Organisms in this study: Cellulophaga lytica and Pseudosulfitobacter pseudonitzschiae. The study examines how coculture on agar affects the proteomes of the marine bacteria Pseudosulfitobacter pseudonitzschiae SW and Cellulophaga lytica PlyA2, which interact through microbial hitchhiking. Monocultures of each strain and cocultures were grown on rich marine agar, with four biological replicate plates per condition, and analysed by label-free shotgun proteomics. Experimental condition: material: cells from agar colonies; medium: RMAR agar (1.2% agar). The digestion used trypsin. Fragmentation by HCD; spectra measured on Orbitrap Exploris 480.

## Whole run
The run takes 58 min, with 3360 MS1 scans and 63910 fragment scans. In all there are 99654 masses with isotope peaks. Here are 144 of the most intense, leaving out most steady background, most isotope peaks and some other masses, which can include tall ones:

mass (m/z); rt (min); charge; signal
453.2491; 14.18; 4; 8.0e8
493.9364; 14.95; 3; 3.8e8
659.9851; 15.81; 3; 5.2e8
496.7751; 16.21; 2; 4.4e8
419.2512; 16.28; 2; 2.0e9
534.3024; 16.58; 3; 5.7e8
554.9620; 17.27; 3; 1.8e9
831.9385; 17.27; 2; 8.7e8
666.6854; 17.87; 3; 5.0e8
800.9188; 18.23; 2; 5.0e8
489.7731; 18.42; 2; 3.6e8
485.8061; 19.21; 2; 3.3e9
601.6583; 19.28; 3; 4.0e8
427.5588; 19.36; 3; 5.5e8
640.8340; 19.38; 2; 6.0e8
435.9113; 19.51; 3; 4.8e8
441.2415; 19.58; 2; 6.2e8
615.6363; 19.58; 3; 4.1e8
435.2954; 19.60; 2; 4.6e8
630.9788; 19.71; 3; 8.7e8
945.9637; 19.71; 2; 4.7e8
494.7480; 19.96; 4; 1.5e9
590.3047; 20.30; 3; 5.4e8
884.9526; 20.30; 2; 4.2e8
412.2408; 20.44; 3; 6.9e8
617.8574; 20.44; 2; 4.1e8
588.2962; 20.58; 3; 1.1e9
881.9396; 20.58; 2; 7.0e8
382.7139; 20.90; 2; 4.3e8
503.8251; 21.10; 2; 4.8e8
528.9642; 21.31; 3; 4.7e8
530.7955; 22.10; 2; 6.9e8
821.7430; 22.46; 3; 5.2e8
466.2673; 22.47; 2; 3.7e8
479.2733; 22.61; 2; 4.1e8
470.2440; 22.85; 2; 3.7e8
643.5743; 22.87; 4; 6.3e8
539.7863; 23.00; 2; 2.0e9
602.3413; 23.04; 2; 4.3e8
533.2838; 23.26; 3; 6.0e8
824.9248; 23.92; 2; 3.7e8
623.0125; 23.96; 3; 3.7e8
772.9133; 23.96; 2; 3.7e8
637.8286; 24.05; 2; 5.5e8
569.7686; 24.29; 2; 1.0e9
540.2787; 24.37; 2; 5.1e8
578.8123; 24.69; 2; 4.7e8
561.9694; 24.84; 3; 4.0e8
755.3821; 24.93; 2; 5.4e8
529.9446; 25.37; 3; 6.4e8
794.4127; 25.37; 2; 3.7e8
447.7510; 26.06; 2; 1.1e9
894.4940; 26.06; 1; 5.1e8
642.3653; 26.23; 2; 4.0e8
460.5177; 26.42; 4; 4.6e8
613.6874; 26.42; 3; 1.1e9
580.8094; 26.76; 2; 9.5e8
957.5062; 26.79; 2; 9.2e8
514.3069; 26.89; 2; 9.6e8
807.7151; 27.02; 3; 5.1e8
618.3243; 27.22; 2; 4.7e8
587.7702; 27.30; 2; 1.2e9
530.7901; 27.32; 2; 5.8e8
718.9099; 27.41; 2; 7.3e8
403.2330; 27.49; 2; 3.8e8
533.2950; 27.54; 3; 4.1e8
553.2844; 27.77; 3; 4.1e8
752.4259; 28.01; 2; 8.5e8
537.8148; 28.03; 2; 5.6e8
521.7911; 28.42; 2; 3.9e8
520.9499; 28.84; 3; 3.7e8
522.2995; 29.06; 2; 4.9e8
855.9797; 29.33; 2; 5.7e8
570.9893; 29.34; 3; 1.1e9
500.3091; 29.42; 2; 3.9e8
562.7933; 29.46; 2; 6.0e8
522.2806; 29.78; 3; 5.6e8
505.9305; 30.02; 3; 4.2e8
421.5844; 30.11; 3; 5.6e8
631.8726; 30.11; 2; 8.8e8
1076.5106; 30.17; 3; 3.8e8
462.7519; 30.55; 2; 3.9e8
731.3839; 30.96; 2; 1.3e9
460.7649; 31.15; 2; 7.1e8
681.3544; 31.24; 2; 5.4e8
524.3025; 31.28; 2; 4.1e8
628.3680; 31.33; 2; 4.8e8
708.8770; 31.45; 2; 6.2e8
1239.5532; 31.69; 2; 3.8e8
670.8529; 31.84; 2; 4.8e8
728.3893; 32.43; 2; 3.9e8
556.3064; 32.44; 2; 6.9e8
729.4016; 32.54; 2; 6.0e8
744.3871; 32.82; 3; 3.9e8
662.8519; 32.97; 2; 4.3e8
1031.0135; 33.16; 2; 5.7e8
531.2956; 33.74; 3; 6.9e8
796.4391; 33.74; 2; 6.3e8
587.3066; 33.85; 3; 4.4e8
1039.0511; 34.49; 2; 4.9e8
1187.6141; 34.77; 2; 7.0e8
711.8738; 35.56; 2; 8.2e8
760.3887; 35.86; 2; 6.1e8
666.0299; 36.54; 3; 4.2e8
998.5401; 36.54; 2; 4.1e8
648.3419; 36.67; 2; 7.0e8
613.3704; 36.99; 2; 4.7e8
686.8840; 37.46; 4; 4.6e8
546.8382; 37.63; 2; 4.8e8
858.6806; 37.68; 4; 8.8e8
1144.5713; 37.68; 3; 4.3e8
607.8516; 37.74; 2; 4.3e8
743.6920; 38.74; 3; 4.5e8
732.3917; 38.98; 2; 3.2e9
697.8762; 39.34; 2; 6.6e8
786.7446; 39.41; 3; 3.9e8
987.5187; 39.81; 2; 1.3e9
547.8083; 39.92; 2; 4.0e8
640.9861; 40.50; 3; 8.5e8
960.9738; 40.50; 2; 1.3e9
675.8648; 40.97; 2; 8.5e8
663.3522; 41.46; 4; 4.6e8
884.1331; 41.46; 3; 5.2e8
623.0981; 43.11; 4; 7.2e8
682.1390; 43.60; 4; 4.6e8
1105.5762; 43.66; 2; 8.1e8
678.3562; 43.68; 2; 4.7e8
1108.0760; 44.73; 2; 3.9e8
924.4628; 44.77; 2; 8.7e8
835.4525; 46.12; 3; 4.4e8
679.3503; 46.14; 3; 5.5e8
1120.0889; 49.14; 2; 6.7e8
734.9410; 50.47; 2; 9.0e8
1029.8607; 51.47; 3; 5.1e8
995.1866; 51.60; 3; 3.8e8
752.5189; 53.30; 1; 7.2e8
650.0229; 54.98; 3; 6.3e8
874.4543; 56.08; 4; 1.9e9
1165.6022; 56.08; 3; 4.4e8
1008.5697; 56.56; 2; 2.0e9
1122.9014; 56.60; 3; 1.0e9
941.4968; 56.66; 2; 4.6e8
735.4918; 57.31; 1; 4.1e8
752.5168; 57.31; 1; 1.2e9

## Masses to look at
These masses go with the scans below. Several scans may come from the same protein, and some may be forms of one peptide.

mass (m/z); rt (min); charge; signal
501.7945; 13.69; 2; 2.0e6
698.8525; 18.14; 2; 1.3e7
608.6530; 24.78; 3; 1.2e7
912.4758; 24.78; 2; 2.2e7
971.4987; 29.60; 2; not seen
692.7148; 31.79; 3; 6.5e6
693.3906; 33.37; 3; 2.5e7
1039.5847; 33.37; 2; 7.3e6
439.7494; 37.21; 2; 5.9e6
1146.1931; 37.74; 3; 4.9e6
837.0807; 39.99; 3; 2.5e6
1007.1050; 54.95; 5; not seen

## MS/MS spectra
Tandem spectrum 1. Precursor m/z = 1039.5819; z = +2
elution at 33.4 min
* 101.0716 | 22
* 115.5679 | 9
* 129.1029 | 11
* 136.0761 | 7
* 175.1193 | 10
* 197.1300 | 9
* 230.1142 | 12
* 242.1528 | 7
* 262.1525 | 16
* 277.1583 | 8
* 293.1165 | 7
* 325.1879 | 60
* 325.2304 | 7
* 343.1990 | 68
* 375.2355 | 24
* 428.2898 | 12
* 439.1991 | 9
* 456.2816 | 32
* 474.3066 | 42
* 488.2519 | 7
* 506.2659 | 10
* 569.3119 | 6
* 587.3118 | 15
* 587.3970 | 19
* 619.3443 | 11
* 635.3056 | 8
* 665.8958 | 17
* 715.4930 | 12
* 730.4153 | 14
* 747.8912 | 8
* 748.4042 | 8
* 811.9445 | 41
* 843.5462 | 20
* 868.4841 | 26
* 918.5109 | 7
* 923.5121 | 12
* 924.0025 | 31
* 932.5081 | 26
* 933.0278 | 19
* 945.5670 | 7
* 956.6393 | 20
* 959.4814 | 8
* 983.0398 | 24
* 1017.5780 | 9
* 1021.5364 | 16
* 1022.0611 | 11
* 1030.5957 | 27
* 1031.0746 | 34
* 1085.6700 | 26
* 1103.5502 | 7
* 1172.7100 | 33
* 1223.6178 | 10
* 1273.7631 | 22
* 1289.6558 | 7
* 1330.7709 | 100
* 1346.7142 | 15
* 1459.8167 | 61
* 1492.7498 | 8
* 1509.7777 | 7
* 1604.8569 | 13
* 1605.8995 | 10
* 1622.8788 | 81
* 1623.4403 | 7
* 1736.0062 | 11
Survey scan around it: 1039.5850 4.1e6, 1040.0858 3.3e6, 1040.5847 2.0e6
Best match: ITQIYEGTSEIQKIVISR
Conf.: 0.99
From: Cyclohex-1-ene-1-carbonyl-CoA dehydrogenase (Celly_2036, F0RDU7)
Peak labels: 175.1193 (y1), 262.1525 (y2), 375.2355 (y3), 474.3066 (y4), 587.3970 (y5), 715.4930 (y6), 843.5462 (y7), 956.6393 (y8), 1085.6700 (y9), 1172.7100 (y10), 1273.7631 (y11), 1330.7709 (y12), 665.8958 (y12++), 1459.8167 (y13), 730.4153 (y13++), 1622.8788 (y14), 811.9445 (y14++), 868.4841 (y15++), 932.5081 (y16++), 983.0398 (y17++), 343.1990 (b3), 456.2816 (b4), 619.3443 (b5), 1604.8569 (b14), 923.5121 (y16-H2O++), 924.0025 (y16-NH3++), 197.1300 (b2-H2O), 325.1879 (b3-H2O), 428.2898 (a4), 1031.0746 (prec-NH3++), 230.1142 (internal TQ), 242.1528 (internal QI), 277.1583 (internal IY), 293.1165 (internal YE), 506.2659 (internal TQIY), 101.0716 (immonium Q), 136.0761 (immonium Y)

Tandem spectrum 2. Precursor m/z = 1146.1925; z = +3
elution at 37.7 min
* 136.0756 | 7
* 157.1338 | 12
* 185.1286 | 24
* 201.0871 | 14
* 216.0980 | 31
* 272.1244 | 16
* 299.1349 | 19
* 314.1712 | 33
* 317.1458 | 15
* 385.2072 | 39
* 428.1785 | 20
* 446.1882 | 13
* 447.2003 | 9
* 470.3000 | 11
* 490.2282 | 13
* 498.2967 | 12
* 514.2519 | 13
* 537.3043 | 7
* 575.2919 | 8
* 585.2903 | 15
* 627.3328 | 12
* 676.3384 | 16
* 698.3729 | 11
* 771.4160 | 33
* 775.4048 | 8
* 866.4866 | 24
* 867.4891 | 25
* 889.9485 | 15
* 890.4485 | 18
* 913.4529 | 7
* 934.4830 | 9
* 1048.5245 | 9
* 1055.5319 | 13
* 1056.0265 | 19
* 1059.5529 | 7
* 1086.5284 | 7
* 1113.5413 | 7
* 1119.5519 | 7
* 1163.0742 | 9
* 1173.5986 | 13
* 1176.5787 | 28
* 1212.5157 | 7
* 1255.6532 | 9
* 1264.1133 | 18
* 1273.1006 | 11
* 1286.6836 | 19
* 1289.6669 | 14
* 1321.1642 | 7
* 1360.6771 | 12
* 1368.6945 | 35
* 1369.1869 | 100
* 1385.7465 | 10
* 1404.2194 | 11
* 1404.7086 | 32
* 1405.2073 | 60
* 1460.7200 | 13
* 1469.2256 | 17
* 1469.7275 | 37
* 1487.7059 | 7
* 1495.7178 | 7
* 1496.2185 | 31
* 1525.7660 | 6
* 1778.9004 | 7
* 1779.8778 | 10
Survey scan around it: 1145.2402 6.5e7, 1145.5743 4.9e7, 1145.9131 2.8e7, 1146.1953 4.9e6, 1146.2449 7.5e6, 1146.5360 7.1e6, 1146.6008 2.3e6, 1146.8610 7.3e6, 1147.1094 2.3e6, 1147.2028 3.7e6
Best match: not identified

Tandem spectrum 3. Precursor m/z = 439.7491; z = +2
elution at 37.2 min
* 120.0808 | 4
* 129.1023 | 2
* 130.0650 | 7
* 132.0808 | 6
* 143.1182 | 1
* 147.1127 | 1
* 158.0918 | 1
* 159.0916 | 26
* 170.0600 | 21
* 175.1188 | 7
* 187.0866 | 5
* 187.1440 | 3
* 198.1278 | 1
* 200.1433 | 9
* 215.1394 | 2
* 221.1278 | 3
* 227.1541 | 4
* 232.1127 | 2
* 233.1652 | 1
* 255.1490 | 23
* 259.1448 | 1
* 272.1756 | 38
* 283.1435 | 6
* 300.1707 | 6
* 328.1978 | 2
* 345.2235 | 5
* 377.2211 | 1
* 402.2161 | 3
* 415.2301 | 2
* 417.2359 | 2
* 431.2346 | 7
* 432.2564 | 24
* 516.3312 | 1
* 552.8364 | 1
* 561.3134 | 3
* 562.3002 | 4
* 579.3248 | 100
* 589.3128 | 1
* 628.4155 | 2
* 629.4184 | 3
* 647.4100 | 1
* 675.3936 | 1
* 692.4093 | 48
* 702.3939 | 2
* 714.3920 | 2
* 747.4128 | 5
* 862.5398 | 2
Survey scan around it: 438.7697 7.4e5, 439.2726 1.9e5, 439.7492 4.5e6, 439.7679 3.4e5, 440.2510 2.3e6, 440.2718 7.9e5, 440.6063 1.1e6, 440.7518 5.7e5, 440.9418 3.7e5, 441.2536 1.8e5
Best match: WLFSGIR
Conf.: 0.99
From: Ergothioneine biosynthesis protein EgtB (Celly_3135, F0RDZ7)
Peak labels: 175.1188 (y1), 345.2235 (y3), 432.2564 (y4), 579.3248 (y5), 692.4093 (y6), 300.1707 (b2), 158.0918 (y1-NH3), 328.1978 (y3-NH3), 415.2301 (y4-NH3), 561.3134 (y5-H2O), 562.3002 (y5-NH3), 272.1756 (a2), 431.2346 (prec-NH3++), 120.0808 (immonium F), 159.0916 (immonium W)

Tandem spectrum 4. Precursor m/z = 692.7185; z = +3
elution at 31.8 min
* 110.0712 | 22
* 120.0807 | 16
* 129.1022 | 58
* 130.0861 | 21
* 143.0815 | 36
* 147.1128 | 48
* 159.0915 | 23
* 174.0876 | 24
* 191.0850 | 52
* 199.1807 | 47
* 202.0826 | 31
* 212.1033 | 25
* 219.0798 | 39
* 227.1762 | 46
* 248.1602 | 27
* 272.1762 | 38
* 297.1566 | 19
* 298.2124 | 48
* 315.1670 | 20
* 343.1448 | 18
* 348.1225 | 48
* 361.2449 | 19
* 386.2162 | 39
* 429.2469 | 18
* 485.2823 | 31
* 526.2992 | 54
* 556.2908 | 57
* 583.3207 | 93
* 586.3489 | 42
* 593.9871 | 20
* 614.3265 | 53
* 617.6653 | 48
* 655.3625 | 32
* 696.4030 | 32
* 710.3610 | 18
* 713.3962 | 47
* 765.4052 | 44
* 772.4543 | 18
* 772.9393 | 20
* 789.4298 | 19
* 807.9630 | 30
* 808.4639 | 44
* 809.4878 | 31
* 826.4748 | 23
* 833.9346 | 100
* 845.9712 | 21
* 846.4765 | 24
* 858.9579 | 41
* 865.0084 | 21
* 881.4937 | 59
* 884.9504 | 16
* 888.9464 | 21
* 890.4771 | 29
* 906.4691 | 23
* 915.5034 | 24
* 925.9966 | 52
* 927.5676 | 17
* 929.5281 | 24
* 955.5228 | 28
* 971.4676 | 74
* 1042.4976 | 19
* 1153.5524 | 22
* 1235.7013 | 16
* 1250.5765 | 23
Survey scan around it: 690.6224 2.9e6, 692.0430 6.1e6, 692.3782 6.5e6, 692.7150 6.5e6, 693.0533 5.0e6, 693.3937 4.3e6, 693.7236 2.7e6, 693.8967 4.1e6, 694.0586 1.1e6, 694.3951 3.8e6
Best match: NSIALNDITQKQEFITIK
Conf.: 0.90
From: Ergothioneine biosynthesis protein EgtB (Celly_3135, F0RDZ7)
Peak labels: 147.1128 (y1), 361.2449 (y3), 1235.7013 (y10), 789.4298 (y13++), 845.9712 (y14++), 881.4937 (y15++), 202.0826 (b2), 315.1670 (b3), 129.1022 (y1-H2O), 130.0861 (y1-NH3), 929.5281 (y16-NH3++), 297.1566 (b3-H2O), 174.0876 (a2), 120.0807 (immonium F), 846.4765 (y14++ M+1)
Likely interfering peptide: SMEIAAAGGHNIILIGPPGAGK (3+), giving 219.0798 (b2), 348.1225 (b3), 429.2469 (y5), 526.2992 (y6), 583.3207 (y7), 696.4030 (y8), 809.4878 (y9)

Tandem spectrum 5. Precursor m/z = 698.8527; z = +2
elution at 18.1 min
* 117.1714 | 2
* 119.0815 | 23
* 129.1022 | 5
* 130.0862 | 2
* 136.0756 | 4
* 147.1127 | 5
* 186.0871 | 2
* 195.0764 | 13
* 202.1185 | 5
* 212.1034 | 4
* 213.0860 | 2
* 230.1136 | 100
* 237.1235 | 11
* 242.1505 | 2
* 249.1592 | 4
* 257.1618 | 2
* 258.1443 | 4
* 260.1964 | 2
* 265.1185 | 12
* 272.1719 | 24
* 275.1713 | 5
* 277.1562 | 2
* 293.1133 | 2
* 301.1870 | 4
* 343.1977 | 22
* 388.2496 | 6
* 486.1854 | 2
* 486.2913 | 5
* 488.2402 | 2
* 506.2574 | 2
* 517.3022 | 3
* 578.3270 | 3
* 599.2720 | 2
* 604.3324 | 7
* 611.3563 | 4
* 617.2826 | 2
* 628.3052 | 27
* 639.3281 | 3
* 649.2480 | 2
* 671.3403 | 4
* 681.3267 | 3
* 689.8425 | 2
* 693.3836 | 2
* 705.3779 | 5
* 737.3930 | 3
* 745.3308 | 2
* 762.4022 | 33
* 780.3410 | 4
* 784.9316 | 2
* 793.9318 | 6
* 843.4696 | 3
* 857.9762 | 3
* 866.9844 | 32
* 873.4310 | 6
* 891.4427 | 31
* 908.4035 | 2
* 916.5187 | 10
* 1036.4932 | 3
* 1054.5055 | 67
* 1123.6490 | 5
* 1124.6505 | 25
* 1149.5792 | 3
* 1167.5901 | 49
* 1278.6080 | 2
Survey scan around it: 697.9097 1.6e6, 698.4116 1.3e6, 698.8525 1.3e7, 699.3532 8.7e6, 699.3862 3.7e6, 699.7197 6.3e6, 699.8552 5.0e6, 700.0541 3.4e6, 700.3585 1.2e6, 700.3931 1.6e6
Best match: TQIYEGTSEIQK
Conf.: 0.99
From: Cyclohex-1-ene-1-carbonyl-CoA dehydrogenase (Celly_2036, F0RDU7)
Peak labels: 147.1127 (y1), 275.1713 (y2), 517.3022 (y4), 604.3324 (y5), 705.3779 (y6), 762.4022 (y7), 891.4427 (y8), 1054.5055 (y9), 1167.5901 (y10), 230.1136 (b2), 343.1977 (b3), 506.2574 (b4), 129.1022 (y1-H2O), 130.0862 (y1-NH3), 257.1618 (y2-H2O), 258.1443 (y2-NH3), 873.4310 (y8-H2O), 1036.4932 (y9-H2O), 1149.5792 (y10-H2O), 639.3281 (y11-H2O++), 212.1034 (b2-H2O), 213.0860 (b2-NH3), 202.1185 (a2), 689.8425 (prec-H2O++), 242.1505 (internal QI), 249.1592 (internal IY-CO), 265.1185 (internal YE-CO), 277.1562 (internal IY), 293.1133 (internal YE), 136.0756 (immonium Y)

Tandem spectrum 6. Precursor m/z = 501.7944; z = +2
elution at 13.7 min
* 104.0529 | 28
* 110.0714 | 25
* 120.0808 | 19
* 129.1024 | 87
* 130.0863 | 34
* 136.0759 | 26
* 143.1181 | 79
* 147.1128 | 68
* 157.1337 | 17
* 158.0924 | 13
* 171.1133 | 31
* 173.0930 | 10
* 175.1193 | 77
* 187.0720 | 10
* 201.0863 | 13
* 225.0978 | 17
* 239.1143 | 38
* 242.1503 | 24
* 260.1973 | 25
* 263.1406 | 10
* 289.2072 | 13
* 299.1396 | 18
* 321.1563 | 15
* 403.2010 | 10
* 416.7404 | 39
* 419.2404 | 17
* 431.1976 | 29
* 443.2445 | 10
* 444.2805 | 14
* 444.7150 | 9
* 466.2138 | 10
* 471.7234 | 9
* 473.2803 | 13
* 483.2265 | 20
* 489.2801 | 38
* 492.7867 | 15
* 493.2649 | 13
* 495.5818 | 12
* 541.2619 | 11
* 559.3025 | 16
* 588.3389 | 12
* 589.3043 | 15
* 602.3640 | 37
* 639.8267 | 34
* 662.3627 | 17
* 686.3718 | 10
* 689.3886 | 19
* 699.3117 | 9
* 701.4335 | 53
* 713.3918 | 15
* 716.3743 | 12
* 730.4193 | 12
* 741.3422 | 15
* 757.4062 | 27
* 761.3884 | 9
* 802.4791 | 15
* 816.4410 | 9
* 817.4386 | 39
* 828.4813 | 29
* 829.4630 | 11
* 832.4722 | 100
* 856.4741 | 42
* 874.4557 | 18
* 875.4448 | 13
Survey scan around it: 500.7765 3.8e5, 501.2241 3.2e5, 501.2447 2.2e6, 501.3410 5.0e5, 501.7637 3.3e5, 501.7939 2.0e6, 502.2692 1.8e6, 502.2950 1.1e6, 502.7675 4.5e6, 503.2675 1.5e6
Best match: GLMTRPTVK
Conf.: 0.99
From: Ergothioneine biosynthesis protein EgtB (Celly_3135, F0RDZ7)
Peak labels: 147.1128 (y1), 444.2805 (y4), 701.4335 (y6), 832.4722 (y7), 416.7404 (y7++), 473.2803 (y8++), 171.1133 (b2), 403.2010 (b4), 559.3025 (b5), 757.4062 (b7), 856.4741 (b8), 129.1024 (y1-H2O), 130.0863 (y1-NH3), 143.1181 (a2), 828.4813 (a8), 492.7867 (prec-H2O++), 104.0529 (immonium M)

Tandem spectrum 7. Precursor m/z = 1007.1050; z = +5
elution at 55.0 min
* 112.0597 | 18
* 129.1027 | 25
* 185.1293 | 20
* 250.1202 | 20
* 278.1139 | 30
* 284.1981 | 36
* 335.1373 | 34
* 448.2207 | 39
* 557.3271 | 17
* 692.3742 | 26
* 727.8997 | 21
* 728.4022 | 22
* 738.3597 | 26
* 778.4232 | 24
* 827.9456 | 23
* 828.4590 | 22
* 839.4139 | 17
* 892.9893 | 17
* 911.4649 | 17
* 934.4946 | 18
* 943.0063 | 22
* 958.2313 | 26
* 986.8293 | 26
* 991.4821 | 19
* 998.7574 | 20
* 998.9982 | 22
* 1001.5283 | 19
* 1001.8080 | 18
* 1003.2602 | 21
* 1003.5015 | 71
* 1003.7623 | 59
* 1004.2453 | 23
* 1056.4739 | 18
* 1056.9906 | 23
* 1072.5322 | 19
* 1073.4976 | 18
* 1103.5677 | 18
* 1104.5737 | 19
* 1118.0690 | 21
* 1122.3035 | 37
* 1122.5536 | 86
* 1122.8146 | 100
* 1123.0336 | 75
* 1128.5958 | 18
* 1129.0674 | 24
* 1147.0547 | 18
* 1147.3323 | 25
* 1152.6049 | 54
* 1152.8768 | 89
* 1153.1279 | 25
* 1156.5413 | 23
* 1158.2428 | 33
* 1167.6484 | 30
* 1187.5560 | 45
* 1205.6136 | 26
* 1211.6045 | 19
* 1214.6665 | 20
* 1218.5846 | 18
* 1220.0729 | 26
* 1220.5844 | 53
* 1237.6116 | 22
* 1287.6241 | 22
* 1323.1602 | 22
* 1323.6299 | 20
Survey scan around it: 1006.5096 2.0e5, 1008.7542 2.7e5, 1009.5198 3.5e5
Best match: unidentified

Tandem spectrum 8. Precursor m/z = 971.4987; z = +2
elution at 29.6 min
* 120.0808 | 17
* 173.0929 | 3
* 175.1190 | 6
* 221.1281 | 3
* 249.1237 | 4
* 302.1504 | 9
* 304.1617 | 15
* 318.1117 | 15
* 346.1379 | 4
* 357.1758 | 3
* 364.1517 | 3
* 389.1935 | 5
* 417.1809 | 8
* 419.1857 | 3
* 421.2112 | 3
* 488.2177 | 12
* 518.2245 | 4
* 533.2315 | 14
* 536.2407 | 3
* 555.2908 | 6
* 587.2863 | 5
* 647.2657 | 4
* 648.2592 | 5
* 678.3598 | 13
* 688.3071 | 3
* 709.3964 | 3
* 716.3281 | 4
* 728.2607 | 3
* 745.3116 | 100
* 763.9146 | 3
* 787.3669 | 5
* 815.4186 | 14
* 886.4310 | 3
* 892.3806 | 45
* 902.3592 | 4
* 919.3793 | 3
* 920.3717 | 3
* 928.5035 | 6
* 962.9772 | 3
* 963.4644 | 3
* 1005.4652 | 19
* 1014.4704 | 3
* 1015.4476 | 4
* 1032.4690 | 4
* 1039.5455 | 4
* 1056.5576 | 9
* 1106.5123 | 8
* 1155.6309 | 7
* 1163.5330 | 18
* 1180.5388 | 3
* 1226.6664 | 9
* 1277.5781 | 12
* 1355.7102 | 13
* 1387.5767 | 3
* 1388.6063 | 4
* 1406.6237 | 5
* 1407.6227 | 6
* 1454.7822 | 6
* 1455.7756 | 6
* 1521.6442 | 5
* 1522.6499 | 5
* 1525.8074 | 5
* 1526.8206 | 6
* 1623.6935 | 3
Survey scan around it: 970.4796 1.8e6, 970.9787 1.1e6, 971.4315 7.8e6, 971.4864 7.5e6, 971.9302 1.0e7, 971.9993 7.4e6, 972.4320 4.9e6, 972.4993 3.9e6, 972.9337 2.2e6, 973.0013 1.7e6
Best match: AMDVAVEAVQIHGGNGFVK
Conf.: 0.99
From: Cyclohex-1-ene-1-carbonyl-CoA dehydrogenase (Celly_2036, F0RDU7)
Peak labels: 678.3598 (y7), 815.4186 (y8), 928.5035 (y9), 1056.5576 (y10), 1155.6309 (y11), 1226.6664 (y12), 1355.7102 (y13), 1454.7822 (y14), 1525.8074 (y15), 318.1117 (b3), 417.1809 (b4), 488.2177 (b5), 587.2863 (b6), 716.3281 (b7), 787.3669 (b8), 886.4310 (b9), 1039.5455 (y10-NH3), 962.9772 (prec-NH3++), 120.0808 (immonium F), 1455.7756 (y14 M+1), 1526.8206 (y15 M+1)

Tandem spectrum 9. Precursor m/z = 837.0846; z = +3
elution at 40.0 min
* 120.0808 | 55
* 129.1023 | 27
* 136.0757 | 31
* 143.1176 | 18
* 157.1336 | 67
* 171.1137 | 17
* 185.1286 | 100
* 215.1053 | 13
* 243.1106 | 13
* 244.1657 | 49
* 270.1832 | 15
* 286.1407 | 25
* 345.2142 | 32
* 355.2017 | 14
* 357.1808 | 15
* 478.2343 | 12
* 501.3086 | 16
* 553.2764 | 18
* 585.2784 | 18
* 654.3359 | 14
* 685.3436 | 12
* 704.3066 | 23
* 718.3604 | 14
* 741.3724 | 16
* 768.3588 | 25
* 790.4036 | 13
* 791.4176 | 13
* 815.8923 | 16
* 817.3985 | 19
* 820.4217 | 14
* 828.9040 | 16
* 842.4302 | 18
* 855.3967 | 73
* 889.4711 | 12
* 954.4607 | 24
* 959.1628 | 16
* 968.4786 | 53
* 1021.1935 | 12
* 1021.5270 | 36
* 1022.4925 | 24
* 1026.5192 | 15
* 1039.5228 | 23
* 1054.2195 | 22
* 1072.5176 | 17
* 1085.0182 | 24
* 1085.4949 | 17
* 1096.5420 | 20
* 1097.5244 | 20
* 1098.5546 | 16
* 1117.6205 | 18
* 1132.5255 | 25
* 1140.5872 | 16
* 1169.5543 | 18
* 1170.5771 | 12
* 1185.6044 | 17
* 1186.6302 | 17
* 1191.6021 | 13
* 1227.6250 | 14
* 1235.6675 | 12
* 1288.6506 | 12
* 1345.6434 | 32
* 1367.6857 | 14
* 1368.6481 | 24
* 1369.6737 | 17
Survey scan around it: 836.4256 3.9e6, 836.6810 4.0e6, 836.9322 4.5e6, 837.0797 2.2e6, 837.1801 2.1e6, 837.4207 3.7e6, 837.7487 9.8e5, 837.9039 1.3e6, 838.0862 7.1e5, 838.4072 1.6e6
Best match: not identified

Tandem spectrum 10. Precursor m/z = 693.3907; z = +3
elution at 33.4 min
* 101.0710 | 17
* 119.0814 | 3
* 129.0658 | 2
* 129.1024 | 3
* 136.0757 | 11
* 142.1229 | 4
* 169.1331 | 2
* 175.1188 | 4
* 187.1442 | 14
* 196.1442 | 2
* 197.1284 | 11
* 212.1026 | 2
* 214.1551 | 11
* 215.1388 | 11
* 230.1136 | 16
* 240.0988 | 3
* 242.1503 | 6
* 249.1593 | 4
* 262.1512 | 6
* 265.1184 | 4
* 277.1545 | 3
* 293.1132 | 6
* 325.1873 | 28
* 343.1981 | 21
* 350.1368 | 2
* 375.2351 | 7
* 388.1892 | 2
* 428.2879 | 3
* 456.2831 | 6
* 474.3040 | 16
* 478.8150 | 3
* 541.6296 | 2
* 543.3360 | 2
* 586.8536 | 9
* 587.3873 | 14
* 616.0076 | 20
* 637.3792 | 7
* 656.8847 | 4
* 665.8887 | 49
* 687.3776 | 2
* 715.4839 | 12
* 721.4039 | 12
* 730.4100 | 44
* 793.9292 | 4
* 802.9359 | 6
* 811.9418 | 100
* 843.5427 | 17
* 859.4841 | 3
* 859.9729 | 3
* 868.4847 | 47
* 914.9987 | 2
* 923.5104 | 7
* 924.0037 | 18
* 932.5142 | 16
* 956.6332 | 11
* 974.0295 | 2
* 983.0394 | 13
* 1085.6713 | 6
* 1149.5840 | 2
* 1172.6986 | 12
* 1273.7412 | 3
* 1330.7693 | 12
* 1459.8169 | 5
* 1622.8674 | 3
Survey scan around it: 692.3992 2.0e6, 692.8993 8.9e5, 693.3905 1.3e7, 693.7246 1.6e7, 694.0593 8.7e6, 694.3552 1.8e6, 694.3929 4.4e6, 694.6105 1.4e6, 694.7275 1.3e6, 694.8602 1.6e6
The same neutral mass as scan 1, in a different charge state and at about the same time. Recurring here: that scan's y12++, y13, y13++, y14, y14++, y15++, y16++ and y17++.
Best match: ITQIYEGTSEIQKIVISR
Conf.: 0.99
From: Cyclohex-1-ene-1-carbonyl-CoA dehydrogenase (Celly_2036, F0RDU7)
Peak labels: 175.1188 (y1), 262.1512 (y2), 375.2351 (y3), 474.3040 (y4), 587.3873 (y5), 715.4839 (y6), 843.5427 (y7), 956.6332 (y8), 478.8150 (y8++), 1085.6713 (y9), 543.3360 (y9++), 1172.6986 (y10), 586.8536 (y10++), 1273.7412 (y11), 637.3792 (y11++), 1330.7693 (y12), 665.8887 (y12++), 1459.8169 (y13), 730.4100 (y13++), 1622.8674 (y14), 811.9418 (y14++), 868.4847 (y15++), 932.5142 (y16++), 983.0394 (y17++), 215.1388 (b2), 343.1981 (b3), 456.2831 (b4), 802.9359 (b14++), 656.8847 (y12-H2O++), 721.4039 (y13-H2O++), 859.4841 (y15-H2O++), 859.9729 (y15-NH3++), 923.5104 (y16-H2O++), 924.0037 (y16-NH3++), 974.0295 (y17-H2O++), 197.1284 (b2-H2O), 325.1873 (b3-H2O), 793.9292 (b14-H2O++), 187.1442 (a2), 428.2879 (a4), 687.3776 (prec-H2O+++), 212.1026 (internal TQ-H2O), 214.1551 (internal QI-CO), 230.1136 (internal TQ), 242.1503 (internal QI), 249.1593 (internal IY-CO), 265.1184 (internal YE-CO), 277.1545 (internal IY), 293.1132 (internal YE), 350.1368 (internal YEG), 101.0710 (immonium Q), 136.0757 (immonium Y)

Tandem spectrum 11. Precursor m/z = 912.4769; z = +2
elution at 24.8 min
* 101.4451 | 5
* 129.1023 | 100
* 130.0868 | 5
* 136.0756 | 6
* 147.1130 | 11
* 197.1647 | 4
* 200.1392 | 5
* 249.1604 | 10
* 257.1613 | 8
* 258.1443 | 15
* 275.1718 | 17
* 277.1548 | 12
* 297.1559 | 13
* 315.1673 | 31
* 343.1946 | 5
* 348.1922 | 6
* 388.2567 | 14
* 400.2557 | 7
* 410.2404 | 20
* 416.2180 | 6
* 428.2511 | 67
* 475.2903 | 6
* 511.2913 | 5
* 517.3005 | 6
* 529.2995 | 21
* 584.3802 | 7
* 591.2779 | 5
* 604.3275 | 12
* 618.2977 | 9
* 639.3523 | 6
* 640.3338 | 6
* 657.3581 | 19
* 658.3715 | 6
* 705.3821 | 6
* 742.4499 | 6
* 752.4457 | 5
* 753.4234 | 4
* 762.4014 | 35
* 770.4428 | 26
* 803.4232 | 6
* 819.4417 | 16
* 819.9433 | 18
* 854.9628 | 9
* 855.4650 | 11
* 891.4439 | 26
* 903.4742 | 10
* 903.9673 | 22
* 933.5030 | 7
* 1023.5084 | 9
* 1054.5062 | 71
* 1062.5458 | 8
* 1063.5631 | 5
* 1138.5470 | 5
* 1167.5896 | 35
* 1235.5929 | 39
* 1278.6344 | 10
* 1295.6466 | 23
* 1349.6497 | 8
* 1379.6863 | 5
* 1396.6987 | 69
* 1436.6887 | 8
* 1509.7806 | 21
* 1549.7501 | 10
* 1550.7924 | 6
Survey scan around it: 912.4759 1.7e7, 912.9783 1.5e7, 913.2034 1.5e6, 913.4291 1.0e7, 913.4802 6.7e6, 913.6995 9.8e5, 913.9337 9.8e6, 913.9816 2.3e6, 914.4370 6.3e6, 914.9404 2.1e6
Compared with scan 5, the neutral mass is about 427.25 Da heavier. Shared peaks include scan 5's y2, y4, y5, y6, y7, y8, y9 and y10. Shifted by that mass: that scan's b2 to 657.3581 (b6 here), b3 to 770.4428 (b7 here), b4 to 933.5030 (b8 here).
Best match: DAKITQIYEGTSEIQK
Conf.: 0.99
From: Cyclohex-1-ene-1-carbonyl-CoA dehydrogenase (Celly_2036, F0RDU7)
Peak labels: 147.1130 (y1), 275.1718 (y2), 388.2567 (y3), 517.3005 (y4), 604.3275 (y5), 705.3821 (y6), 762.4014 (y7), 891.4439 (y8), 1054.5062 (y9), 1167.5896 (y10), 1295.6466 (y11), 1396.6987 (y12), 1509.7806 (y13), 819.4417 (y14++), 854.9628 (y15++), 315.1673 (b3), 428.2511 (b4), 529.2995 (b5), 657.3581 (b6), 770.4428 (b7), 933.5030 (b8), 1062.5458 (b9), 1436.6887 (b13), 129.1023 (y1-H2O), 130.0868 (y1-NH3), 257.1613 (y2-H2O), 258.1443 (y2-NH3), 1278.6344 (y11-NH3), 297.1559 (b3-H2O), 410.2404 (b4-H2O), 511.2913 (b5-H2O), 639.3523 (b6-H2O), 640.3338 (b6-NH3), 400.2557 (a4), 742.4499 (a7), 903.4742 (prec-H2O++), 903.9673 (prec-NH3++), 200.1392 (internal AK), 249.1604 (internal IY-CO), 277.1548 (internal IY), 136.0756 (immonium Y), 819.9433 (y14++ M+1), 855.4650 (y15++ M+1)

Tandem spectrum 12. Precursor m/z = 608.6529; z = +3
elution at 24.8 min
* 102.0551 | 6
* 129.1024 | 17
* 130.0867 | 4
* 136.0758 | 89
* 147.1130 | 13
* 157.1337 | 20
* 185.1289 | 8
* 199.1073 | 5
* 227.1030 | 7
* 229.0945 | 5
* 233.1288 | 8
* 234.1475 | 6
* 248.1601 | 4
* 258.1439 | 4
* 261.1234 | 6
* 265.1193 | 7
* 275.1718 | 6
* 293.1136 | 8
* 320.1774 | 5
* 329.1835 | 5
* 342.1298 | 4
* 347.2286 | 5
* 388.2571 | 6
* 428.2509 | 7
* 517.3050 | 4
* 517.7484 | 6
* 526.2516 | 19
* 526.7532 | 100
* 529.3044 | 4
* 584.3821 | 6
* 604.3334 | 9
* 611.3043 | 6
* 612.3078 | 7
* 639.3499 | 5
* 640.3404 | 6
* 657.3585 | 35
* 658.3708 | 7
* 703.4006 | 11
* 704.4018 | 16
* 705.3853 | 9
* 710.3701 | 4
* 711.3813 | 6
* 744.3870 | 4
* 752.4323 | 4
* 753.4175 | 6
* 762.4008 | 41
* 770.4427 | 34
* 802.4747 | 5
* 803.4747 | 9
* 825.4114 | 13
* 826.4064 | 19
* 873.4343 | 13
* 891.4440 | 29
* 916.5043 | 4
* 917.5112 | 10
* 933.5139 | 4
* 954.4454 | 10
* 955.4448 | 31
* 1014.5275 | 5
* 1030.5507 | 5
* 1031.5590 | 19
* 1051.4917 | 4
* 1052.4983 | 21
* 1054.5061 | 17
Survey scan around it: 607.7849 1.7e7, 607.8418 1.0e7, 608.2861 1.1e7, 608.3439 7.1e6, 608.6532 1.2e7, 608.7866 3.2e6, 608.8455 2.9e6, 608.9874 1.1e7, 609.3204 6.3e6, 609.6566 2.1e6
The same neutral mass as scan 11, in a different charge state and at about the same time. The peaks in common include scan 11's y2, y3, y4, y5, y6, y7, y8 and y9.
Best match: DAKITQIYEGTSEIQK
Conf.: 0.99
From: Cyclohex-1-ene-1-carbonyl-CoA dehydrogenase (Celly_2036, F0RDU7)
Peak labels: 147.1130 (y1), 275.1718 (y2), 388.2571 (y3), 517.3050 (y4), 604.3334 (y5), 705.3853 (y6), 762.4008 (y7), 891.4440 (y8), 1054.5061 (y9), 428.2509 (b4), 529.3044 (b5), 657.3585 (b6), 329.1835 (b6++), 770.4427 (b7), 933.5139 (b8), 129.1024 (y1-H2O), 130.0867 (y1-NH3), 258.1439 (y2-NH3), 744.3870 (y7-H2O), 873.4343 (y8-H2O), 639.3499 (b6-H2O), 320.1774 (b6-H2O++), 752.4323 (b7-H2O), 753.4175 (b7-NH3), 265.1193 (internal YE-CO), 293.1136 (internal YE), 102.0551 (immonium E), 136.0758 (immonium Y)
Likely interfering peptide: YPEDVSEFTK (2+), giving 248.1601 (y2), 261.1234 (b2), 611.3043 (y5), 710.3701 (y6), 954.4454 (y8), 1051.4917 (y9)

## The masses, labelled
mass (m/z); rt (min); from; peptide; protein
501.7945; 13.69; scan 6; GLMTRPTVK; Ergothioneine biosynthesis protein EgtB (F0RDZ7)
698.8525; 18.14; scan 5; TQIYEGTSEIQK; Cyclohex-1-ene-1-carbonyl-CoA dehydrogenase (F0RDU7)
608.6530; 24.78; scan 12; DAKITQIYEGTSEIQK; Cyclohex-1-ene-1-carbonyl-CoA dehydrogenase (F0RDU7)
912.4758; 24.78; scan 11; DAKITQIYEGTSEIQK; Cyclohex-1-ene-1-carbonyl-CoA dehydrogenase (F0RDU7)
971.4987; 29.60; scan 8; AMDVAVEAVQIHGGNGFVK; Cyclohex-1-ene-1-carbonyl-CoA dehydrogenase (F0RDU7)
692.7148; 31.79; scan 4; NSIALNDITQKQEFITIK; Ergothioneine biosynthesis protein EgtB (F0RDZ7)
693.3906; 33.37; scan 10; ITQIYEGTSEIQKIVISR; Cyclohex-1-ene-1-carbonyl-CoA dehydrogenase (F0RDU7)
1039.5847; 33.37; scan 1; ITQIYEGTSEIQKIVISR; Cyclohex-1-ene-1-carbonyl-CoA dehydrogenase (F0RDU7)
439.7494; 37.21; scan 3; WLFSGIR; Ergothioneine biosynthesis protein EgtB (F0RDZ7)
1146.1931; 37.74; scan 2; unlabelled; -
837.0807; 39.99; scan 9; unlabelled; -
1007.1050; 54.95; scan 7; unlabelled; -

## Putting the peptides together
- Scans 1, 5, 8, 10, 11 and 12: 4 peptides of Cyclohex-1-ene-1-carbonyl-CoA dehydrogenase (Celly_2036, F0RDU7). These scans cover residues 327-345 and 355-375 of its 380 residues.
- Scans 3, 4 and 6: 3 peptides of Ergothioneine biosynthesis protein EgtB (Celly_3135, F0RDZ7). These scans cover residues 89-97, 159-176 and 373-379 of its 382 residues.